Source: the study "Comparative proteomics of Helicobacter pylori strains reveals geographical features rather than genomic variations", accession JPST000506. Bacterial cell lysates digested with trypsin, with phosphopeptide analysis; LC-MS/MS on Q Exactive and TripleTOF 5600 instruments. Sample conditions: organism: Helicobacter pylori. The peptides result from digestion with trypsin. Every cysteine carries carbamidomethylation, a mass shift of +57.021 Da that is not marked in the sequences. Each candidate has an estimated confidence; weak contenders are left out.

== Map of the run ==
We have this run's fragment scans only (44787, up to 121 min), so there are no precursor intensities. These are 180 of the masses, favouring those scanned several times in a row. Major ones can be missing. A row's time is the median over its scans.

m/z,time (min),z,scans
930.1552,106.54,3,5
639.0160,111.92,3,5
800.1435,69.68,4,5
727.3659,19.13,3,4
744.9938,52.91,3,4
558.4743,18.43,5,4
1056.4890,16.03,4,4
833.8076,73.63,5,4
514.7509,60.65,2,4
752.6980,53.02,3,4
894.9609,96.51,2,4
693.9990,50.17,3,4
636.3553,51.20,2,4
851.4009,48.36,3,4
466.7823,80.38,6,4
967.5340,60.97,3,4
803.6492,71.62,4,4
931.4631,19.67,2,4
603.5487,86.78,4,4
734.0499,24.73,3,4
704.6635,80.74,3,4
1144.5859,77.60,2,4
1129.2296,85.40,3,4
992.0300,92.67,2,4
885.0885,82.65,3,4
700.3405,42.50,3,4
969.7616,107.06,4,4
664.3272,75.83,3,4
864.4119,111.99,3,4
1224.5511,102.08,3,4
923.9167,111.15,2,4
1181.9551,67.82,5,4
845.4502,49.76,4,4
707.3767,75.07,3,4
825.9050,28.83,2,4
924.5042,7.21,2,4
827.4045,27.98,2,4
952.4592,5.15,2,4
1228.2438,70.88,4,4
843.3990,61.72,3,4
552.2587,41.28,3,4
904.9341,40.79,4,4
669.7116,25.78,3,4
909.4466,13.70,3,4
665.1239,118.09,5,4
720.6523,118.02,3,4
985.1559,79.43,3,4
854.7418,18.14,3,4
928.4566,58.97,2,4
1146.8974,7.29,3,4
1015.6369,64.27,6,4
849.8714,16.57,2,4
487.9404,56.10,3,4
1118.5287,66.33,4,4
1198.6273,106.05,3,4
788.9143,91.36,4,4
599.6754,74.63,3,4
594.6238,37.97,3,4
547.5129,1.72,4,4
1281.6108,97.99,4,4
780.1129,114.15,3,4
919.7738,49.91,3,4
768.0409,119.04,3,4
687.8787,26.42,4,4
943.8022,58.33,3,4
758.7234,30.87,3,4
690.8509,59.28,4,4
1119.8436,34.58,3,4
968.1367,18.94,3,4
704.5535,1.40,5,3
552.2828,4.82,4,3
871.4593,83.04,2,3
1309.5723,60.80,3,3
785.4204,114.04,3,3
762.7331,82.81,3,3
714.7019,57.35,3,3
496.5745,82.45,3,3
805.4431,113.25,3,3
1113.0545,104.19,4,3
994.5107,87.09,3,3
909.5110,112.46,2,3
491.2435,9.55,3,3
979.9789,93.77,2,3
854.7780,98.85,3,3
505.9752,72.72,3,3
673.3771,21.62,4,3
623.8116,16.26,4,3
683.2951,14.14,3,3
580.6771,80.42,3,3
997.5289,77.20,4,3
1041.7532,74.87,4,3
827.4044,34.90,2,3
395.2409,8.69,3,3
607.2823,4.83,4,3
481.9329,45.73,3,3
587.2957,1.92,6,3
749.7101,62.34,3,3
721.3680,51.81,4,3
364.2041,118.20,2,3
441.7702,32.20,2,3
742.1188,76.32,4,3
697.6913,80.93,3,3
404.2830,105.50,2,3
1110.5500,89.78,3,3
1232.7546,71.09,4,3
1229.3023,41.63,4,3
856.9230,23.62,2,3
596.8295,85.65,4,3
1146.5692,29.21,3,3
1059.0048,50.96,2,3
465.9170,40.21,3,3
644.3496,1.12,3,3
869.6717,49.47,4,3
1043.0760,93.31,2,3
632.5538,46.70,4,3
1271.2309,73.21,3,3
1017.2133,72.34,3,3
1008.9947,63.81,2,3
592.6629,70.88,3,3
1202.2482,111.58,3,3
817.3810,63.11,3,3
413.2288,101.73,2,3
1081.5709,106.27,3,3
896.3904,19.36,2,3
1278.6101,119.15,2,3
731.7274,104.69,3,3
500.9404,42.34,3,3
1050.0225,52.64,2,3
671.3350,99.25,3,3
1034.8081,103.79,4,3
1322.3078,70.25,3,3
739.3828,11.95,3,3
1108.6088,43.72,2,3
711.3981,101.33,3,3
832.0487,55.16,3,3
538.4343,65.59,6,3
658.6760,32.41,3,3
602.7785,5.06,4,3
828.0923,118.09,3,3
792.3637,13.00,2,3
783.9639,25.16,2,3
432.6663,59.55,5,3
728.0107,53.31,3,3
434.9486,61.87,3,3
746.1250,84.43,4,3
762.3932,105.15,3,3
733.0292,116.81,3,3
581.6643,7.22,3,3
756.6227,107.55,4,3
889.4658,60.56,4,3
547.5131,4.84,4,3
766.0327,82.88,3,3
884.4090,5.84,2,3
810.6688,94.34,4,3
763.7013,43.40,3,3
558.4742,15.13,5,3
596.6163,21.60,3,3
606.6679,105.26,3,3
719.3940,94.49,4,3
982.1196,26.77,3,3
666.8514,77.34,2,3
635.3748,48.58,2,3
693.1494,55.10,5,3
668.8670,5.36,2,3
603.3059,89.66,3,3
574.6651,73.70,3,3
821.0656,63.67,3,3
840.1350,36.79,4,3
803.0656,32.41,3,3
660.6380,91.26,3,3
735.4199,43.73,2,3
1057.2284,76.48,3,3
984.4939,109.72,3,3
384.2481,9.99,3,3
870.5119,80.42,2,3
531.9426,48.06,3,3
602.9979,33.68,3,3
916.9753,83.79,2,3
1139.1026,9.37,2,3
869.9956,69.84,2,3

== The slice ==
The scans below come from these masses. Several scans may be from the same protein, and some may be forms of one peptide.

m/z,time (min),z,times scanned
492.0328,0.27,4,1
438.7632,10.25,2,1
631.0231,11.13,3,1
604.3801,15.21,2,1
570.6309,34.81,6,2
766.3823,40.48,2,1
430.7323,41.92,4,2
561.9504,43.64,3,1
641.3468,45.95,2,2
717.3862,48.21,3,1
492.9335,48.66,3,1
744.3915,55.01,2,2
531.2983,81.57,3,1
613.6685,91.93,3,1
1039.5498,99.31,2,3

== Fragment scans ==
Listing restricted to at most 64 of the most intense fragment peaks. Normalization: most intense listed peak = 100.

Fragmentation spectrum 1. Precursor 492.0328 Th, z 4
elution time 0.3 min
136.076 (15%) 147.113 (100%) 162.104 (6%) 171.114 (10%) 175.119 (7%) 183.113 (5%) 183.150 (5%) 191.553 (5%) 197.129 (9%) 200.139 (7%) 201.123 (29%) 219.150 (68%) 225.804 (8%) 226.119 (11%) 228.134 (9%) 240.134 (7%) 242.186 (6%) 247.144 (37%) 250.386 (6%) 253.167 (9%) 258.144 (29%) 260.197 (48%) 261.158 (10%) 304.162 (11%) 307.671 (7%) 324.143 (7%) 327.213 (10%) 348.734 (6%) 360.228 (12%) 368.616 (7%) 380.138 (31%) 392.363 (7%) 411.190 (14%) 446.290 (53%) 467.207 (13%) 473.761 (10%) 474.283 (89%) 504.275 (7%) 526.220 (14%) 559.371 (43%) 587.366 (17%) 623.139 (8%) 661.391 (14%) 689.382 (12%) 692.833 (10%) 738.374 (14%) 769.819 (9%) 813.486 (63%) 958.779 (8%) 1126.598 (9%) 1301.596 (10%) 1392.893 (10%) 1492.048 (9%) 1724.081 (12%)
Best hit: IRGFLPTMHVPQLNLTK
How sure: 85%
Runners-up: something else, 15%
Annotated peaks: 147.113 is y(1)+ | 474.283 is b(4)+ | 813.486 is y(7)+ | 446.290 is a(4)+ | 559.371 is a(5)+ | 587.366 is b(5)+ | 467.207 is int(PTMH) | 689.382 is b(12)++ | 327.213 is b(3)+ | 253.167 is b(2)-NH3+

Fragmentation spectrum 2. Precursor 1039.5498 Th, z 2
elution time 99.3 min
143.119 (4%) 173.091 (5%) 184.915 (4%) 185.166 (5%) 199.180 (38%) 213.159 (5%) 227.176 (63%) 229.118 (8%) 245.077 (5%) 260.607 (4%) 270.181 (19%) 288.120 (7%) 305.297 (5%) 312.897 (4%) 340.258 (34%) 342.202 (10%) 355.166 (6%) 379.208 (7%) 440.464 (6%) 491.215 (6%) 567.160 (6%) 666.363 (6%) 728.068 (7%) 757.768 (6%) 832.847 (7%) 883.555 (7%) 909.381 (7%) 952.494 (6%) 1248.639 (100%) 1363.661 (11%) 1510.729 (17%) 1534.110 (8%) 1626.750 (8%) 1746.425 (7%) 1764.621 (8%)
Best hit: ILLIDFDPQANATSSLGFR
How sure: 90%
Runners-up: none
Annotated peaks: 1248.639 is y(12)+ | 227.176 is b(2)+ | 199.180 is a(2)+ | 340.258 is b(3)+ | 1510.729 is y(14)+ | 1363.661 is y(13)+ | 342.202 is int(LID) | 229.118 is int(ID) | 379.208 is y(3)+ | 952.494 is y(9)+ | 491.215 is int(IDFD) | 666.363 is y(6)+ | 173.091 is int(AT)

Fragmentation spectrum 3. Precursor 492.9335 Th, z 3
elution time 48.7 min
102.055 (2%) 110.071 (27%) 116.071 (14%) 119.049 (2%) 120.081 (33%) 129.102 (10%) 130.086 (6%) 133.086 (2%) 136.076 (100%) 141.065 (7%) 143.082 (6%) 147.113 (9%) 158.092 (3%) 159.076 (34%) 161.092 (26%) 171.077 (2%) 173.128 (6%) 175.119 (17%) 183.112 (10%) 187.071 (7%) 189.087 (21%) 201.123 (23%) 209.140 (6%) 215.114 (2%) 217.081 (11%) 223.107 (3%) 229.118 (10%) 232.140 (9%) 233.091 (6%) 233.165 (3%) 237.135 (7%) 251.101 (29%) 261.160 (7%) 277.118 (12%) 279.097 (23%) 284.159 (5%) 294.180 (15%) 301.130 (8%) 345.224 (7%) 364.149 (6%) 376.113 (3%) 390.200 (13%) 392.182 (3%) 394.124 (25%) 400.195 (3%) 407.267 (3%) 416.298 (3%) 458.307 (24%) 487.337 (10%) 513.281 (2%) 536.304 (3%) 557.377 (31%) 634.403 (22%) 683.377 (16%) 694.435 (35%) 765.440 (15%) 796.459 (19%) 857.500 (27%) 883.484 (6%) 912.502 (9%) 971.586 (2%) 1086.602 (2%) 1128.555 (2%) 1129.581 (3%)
Best hit: IDYDIYHVLIGR
How sure: 99%
Runners-up: none
Annotated peaks: 136.076 is Imm-Y | 694.435 is y(6)+ | 557.377 is y(5)+ | 110.071 is Imm-H | 857.500 is y(7)+ | 394.124 is int(DYD) | 458.307 is y(4)+ | 201.123 is a(2)+ | 175.119 is y(1)+ | 229.118 is b(2)+ | 232.140 is y(2)+ | 345.224 is y(3)+ | 392.182 is b(3)+ | 158.092 is y(1)-NH3+ | 400.195 is int(YHV) | 215.114 is y(2)-NH3+ | 513.281 is int(IYHV)

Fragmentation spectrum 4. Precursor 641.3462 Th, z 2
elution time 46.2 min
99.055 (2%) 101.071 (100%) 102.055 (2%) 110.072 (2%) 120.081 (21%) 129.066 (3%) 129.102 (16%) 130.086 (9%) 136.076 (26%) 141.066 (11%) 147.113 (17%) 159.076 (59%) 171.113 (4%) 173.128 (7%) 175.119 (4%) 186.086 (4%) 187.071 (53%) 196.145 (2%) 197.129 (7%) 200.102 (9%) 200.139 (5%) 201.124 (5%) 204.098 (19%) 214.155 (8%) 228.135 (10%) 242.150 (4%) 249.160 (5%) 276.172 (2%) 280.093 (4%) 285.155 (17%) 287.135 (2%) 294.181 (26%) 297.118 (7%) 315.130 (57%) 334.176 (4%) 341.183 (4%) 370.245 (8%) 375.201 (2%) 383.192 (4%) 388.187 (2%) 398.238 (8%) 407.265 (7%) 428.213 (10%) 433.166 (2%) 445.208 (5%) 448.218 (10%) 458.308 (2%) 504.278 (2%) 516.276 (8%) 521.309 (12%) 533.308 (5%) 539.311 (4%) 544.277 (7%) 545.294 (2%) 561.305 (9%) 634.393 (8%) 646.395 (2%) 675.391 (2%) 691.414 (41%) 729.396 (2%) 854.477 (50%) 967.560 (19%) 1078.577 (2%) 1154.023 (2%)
Best hit: DAQLYGLNIFK
How sure: 99%
Runners-up: none
Annotated peaks: 101.071 is Imm-Q | 159.076 is a(2)+ | 315.130 is b(3)+ | 187.071 is b(2)+ | 854.477 is y(7)+ | 691.414 is y(6)+ | 136.076 is Imm-Y | 294.181 is y(2)+ | 120.081 is Imm-F | 967.560 is y(8)+ | 285.155 is int(GLN) | 147.113 is y(1)+ | 129.102 is y(1)-H2O+ | 521.309 is y(4)+ | 228.135 is int(LN) | 428.213 is b(4)+ | 448.218 is int(YGLN) | 130.086 is y(1)-NH3+ | 200.102 is int(AQ) | 214.155 is int(QL-CO) | 634.393 is y(5)+ | 398.238 is int(GLNI) | 297.118 is b(3)-H2O+ | 407.265 is y(3)+ | 200.139 is int(LN-CO) | 242.150 is int(QL) | 334.176 is int(LYG) | 171.113 is int(GL) | 276.172 is y(2)-H2O+ | 375.201 is int(NIF) | 504.278 is y(4)-NH3+ | 287.135 is a(3)+

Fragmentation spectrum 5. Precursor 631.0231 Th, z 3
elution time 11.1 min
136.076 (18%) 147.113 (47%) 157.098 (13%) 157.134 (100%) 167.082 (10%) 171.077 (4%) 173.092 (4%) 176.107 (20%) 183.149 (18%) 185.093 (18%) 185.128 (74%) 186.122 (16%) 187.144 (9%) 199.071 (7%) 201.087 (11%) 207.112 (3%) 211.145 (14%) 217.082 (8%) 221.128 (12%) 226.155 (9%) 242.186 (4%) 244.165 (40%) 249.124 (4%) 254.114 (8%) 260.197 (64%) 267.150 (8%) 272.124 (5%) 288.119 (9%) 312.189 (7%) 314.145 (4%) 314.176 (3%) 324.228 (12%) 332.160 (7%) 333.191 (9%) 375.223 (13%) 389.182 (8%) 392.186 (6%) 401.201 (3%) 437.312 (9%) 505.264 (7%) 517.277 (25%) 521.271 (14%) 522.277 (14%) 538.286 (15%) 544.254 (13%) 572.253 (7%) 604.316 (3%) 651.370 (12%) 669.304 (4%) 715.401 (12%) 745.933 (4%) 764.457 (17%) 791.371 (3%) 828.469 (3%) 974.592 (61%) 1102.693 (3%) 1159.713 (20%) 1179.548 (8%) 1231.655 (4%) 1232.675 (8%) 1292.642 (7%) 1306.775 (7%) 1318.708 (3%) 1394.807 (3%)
Best hit: LAESPSFGKPILLYDIK
How sure: 99%
Runners-up: none
Annotated peaks: 157.134 is a(2)+ | 185.128 is b(2)+ | 260.197 is y(2)+ | 974.592 is y(8)+ | 147.113 is y(1)+ | 517.277 is int(PSFGK) | 1159.713 is y(10)+ | 183.149 is int(PI-CO) | 136.076 is Imm-Y | 185.093 is int(SP) | 764.457 is y(6)+ | 186.122 is int(GK) | 538.286 is y(4)+ | 211.145 is int(PI) | 375.223 is y(3)+ | 157.098 is int(SP-CO) | 651.370 is y(5)+ | 715.401 is int(PILLYD) | 324.228 is int(PIL) | 201.087 is int(AE) | 167.082 is int(SP-H2O) | 333.191 is int(FGK) | 226.155 is int(KP) | 437.312 is int(PILL) | 288.119 is int(AES) | 254.114 is int(SPS-H2O) | 217.082 is int(ES) | 389.182 is int(PSFG) | 199.071 is int(ES-H2O) | 332.160 is int(PSF) | 1306.775 is y(11)+ | 505.264 is int(LLYD) | 272.124 is int(SPS) | 242.186 is y(2)-H2O+ | 745.933 is y(13)++ | 173.092 is int(AE-CO) | 401.201 is b(4)+ | 1102.693 is y(9)+

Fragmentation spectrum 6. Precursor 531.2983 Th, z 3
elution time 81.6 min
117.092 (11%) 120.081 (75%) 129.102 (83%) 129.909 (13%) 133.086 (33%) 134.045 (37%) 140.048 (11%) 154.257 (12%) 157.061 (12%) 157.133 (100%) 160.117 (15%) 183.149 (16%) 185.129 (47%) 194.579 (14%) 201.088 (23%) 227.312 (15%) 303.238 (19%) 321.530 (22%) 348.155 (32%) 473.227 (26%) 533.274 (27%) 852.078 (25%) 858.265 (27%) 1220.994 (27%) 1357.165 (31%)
Best hit: not identified

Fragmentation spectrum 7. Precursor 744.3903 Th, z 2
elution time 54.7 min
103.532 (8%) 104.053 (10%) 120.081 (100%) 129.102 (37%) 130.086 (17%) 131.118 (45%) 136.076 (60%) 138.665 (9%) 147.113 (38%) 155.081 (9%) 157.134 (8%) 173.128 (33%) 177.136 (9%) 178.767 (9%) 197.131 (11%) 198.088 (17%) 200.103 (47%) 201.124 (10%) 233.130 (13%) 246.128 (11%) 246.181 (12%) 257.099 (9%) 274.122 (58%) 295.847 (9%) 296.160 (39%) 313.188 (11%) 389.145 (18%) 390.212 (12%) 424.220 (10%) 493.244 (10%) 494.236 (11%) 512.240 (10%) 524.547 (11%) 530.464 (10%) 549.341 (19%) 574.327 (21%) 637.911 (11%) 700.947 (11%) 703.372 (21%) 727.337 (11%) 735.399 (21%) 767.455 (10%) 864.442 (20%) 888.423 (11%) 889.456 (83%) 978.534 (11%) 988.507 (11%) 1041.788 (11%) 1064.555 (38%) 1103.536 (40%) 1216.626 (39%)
Best hit: (-17.03)-QLAQSLEADGFVVK
How sure: 99%
Runners-up: none
Annotated peaks: 120.081 is Imm-F | 296.160 is b(3)+ | 147.113 is y(1)+ | 1064.555 is y(10)+ | 129.102 is y(1)-H2O+ | 735.399 is y(7)+ | 864.442 is y(8)+ | 549.341 is y(5)+ | 130.086 is y(1)-NH3+ | 246.181 is y(2)+ | 313.188 is int(LAQ) | 197.131 is a(2)+ | 424.220 is b(4)+ | 493.244 is b(5)-H2O+

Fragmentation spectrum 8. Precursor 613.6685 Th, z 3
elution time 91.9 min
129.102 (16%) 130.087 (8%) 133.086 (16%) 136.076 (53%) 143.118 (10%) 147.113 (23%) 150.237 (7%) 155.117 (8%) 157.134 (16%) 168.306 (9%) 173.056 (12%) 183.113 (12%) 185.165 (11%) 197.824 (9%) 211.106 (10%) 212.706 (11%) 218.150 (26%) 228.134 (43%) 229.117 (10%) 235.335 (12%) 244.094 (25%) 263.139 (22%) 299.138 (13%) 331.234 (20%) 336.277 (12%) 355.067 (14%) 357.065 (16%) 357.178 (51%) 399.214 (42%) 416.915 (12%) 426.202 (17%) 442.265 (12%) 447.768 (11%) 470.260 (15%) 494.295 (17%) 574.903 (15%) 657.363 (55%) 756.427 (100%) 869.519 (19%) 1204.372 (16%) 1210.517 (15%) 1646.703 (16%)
Best hit: LNEILDSNAIVYYLAK
How sure: 99%
Runners-up: none
Annotated peaks: 756.427 is y(6)+ | 657.363 is y(5)+ | 136.076 is Imm-Y | 357.178 is b(3)+ | 228.134 is b(2)+ | 218.150 is y(2)+ | 244.094 is int(NE) | 147.113 is y(1)+ | 263.139 is int(VY) | 331.234 is y(3)+ | 869.519 is y(7)+ | 494.295 is y(4)+ | 426.202 is int(VYY) | 129.102 is y(1)-H2O+ | 470.260 is b(4)+ | 442.265 is a(4)+ | 211.106 is b(2)-NH3+ | 229.117 is int(LD) | 130.087 is y(1)-NH3+

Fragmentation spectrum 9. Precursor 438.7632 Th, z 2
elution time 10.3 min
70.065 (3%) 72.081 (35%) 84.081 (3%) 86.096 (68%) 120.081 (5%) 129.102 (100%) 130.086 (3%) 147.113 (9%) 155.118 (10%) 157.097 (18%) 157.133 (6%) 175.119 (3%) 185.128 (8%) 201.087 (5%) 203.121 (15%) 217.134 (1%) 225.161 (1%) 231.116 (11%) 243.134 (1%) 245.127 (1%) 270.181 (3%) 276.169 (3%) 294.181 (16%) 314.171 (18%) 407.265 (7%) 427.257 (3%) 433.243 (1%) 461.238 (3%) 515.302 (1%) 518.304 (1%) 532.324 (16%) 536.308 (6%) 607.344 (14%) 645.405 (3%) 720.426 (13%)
Best hit: GVLAELFK
How sure: 99%
Runners-up: none
Annotated peaks: 129.102 is a(2)+ | 86.096 is Imm-L/I | 72.081 is Imm-V | 157.097 is b(2)+ | 314.171 is int(LAE) | 294.181 is y(2)+ | 607.344 is y(5)+ | 720.426 is y(6)+ | 147.113 is y(1)+ | 185.128 is int(LA) | 407.265 is y(3)+ | 536.308 is y(4)+ | 157.133 is int(LA-CO) | 120.081 is Imm-F | 201.087 is int(AE) | 427.257 is int(LAEL) | 130.086 is y(1)-NH3+ | 276.169 is y(2)-H2O+ | 461.238 is int(AELF) | 270.181 is b(3)+ | 84.081 is Imm-K-NH3 | 243.134 is int(EL)

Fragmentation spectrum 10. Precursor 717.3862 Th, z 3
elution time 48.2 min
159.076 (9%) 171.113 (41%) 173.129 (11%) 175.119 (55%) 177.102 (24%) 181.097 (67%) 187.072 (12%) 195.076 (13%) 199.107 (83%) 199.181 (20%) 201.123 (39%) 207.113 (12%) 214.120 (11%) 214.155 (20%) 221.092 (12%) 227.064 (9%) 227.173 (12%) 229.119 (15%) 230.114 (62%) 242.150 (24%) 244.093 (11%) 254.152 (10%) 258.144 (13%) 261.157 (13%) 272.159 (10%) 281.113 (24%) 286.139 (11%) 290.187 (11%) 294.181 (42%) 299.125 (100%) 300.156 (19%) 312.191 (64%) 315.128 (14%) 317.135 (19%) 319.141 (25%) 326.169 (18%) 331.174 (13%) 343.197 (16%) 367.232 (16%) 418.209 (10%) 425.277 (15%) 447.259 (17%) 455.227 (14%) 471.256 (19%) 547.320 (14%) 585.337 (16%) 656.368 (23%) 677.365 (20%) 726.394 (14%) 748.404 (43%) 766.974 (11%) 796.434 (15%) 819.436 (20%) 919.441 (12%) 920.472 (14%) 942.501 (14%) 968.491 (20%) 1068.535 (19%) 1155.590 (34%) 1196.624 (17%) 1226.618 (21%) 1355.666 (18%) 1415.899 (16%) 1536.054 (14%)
Best hit: PTILVSALEASSNAHLEELR
How sure: 90%
Runners-up: none
Annotated peaks: 199.107 is b(2)+ | 181.097 is b(2)-H2O+ | 312.191 is b(3)+ | 175.119 is y(1)+ | 294.181 is b(3)-H2O+ | 171.113 is a(2)+ | 1155.590 is y(10)+ | 1226.618 is y(11)+ | 1068.535 is y(9)+ | 1355.666 is y(12)+ | 796.434 is y(6)+ | 425.277 is b(4)+ | 258.144 is int(VSA) | 254.152 is int(SAL-H2O) | 272.159 is int(SAL)

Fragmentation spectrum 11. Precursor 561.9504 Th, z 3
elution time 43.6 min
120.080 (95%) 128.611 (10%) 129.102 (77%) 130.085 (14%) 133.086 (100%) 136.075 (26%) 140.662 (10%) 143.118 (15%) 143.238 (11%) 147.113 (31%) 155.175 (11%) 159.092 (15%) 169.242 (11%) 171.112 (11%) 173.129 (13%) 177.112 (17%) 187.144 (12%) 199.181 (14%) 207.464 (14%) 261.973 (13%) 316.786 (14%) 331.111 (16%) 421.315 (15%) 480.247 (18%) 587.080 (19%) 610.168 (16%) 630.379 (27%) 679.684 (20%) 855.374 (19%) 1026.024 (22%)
Best hit: no peptide assigned

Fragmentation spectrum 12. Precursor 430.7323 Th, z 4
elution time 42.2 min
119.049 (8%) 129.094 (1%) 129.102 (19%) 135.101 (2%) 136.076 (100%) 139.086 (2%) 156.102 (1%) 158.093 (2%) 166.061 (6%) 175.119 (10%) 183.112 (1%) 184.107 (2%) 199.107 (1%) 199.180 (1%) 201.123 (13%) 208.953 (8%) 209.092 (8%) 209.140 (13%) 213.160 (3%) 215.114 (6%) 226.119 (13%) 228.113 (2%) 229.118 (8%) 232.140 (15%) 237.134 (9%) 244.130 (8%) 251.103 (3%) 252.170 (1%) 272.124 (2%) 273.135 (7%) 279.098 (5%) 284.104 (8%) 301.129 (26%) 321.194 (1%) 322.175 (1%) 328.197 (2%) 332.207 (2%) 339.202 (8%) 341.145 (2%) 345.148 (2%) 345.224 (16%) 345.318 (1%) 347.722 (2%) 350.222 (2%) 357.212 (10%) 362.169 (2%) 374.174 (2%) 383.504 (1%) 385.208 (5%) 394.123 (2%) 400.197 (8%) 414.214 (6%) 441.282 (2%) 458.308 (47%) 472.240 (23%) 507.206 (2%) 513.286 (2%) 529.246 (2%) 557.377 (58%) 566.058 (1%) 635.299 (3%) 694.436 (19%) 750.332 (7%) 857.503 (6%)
Relative to scan 3, this peptide measures about 243.12 Da heavier. Shared peaks include that scan's y(1)+, y(2)+, y(3)+, y(4)+, y(5)+, y(6)+ and y(7)+. Moved by the same mass: that scan's b(2)+ to 472.240 (b(4)+ here), b(3)+ to 635.299 (b(5)+ here).
Best hit: DKIDYDIYHVLIGR
How sure: 99%
Runners-up: none
Annotated peaks: 136.076 is Imm-Y | 557.377 is y(5)+ | 458.308 is y(4)+ | 301.129 is int(YH) | 472.240 is b(4)+ | 694.436 is y(6)+ | 345.224 is y(3)+ | 232.140 is y(2)+ | 201.123 is int(ID-CO) | 209.140 is int(HV-CO) | 226.119 is b(2)-H2O+ | 175.119 is y(1)+ | 357.212 is b(3)+ | 237.134 is int(HV) | 339.202 is b(3)-H2O+ | 229.118 is int(ID) | 244.130 is b(2)+ | 400.197 is int(YHV) | 273.135 is int(YH-CO) | 750.332 is b(6)+ | 857.503 is y(7)+ | 414.214 is int(IYH) | 215.114 is y(2)-NH3+ | 279.098 is int(DY) | 213.160 is int(VL) | 251.103 is int(DY-CO) | 635.299 is b(5)+ | 228.113 is b(4)-NH3++ | 158.093 is y(1)-NH3+ | 328.197 is y(3)-NH3+ | 347.722 is y(6)++ | 394.123 is int(DYD) | 441.282 is y(4)-NH3+ | 507.206 is int(IDYD)

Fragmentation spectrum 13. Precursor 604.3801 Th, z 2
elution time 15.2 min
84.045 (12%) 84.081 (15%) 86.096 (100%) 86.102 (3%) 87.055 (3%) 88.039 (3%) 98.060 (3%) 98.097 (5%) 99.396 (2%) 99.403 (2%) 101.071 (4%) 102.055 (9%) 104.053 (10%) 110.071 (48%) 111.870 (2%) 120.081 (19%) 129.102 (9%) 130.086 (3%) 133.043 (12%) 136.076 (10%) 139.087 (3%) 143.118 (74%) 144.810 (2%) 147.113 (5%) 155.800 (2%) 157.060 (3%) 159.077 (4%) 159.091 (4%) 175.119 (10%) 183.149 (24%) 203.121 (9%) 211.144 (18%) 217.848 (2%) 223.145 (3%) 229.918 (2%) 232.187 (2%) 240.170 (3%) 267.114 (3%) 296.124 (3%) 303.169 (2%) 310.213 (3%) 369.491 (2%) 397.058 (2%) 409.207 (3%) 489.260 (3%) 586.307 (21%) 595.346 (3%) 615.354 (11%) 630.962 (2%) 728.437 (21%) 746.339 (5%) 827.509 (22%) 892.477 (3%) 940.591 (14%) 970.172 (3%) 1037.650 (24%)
Best hit: no confident match

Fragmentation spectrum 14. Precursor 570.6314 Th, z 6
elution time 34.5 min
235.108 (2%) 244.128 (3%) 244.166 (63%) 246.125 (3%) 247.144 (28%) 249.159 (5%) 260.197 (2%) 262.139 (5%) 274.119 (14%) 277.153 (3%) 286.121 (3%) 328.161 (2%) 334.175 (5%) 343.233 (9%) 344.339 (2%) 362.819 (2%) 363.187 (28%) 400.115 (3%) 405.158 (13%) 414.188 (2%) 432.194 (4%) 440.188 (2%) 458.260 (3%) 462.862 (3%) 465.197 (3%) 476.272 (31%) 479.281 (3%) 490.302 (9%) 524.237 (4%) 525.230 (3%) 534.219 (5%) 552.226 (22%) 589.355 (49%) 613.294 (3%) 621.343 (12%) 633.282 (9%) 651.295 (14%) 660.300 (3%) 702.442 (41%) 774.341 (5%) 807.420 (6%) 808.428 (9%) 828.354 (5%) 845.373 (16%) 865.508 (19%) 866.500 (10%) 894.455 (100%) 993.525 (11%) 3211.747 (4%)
Best hit: unknown

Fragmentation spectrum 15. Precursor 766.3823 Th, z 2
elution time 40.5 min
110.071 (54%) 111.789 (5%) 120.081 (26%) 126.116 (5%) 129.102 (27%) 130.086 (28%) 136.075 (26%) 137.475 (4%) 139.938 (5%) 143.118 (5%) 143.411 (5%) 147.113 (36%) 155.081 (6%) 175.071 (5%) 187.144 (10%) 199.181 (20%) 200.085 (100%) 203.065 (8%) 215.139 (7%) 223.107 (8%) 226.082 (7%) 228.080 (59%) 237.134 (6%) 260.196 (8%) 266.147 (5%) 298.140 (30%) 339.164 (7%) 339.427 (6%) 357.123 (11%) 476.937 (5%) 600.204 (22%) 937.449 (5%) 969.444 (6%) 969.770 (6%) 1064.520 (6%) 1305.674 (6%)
Best hit: none found

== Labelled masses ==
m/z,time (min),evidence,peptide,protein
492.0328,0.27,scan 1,IRGFLPTMHVPQLNLTK,ParA family protein (A0A1Q2PBS4)
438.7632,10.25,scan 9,GVLAELFK,ParA family protein (A0A1Q2PBS4)
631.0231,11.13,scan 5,LAESPSFGKPILLYDIK,ParA family protein (A0A1Q2PBS4)
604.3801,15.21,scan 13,unassigned,-
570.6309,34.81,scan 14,unassigned,-
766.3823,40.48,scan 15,unassigned,-
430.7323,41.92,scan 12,DKIDYDIYHVLIGR,ParA family protein (A0A1Q2PBS4)
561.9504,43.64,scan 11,unassigned,-
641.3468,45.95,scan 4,DAQLYGLNIFK,Chemotaxis protein CheV (A0AB36KD29)
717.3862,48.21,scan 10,PTILVSALEASSNAHLEELR,lpxB
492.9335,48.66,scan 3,IDYDIYHVLIGR,ParA family protein (A0A1Q2PBS4)
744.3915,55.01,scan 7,(-17.03)-QLAQSLEADGFVVK,Chemotaxis protein CheV (A0AB36KD29)
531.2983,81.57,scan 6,unassigned,-
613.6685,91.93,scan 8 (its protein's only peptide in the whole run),LNEILDSNAIVYYLAK,Flagellar motor switch protein FliN (A0A083YFY6) (rests on one peptide)
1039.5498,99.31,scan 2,ILLIDFDPQANATSSLGFR,ParA family protein (A0A1Q2PBS4)

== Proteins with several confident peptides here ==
- Scans 1, 2, 3, 5, 9 and 12: 6 peptides of ParA family protein (F7218_06270, A0A1Q2PBS4). These scans cover residues 35-53, 55-68, 184-208 and 232-248 of its 265 residues.
- Scans 4 and 7: 2 peptides of Chemotaxis protein CheV (B0X41_04910, A0AB36KD29). These scans cover residues 29-39 and 285-298 of its 313 residues.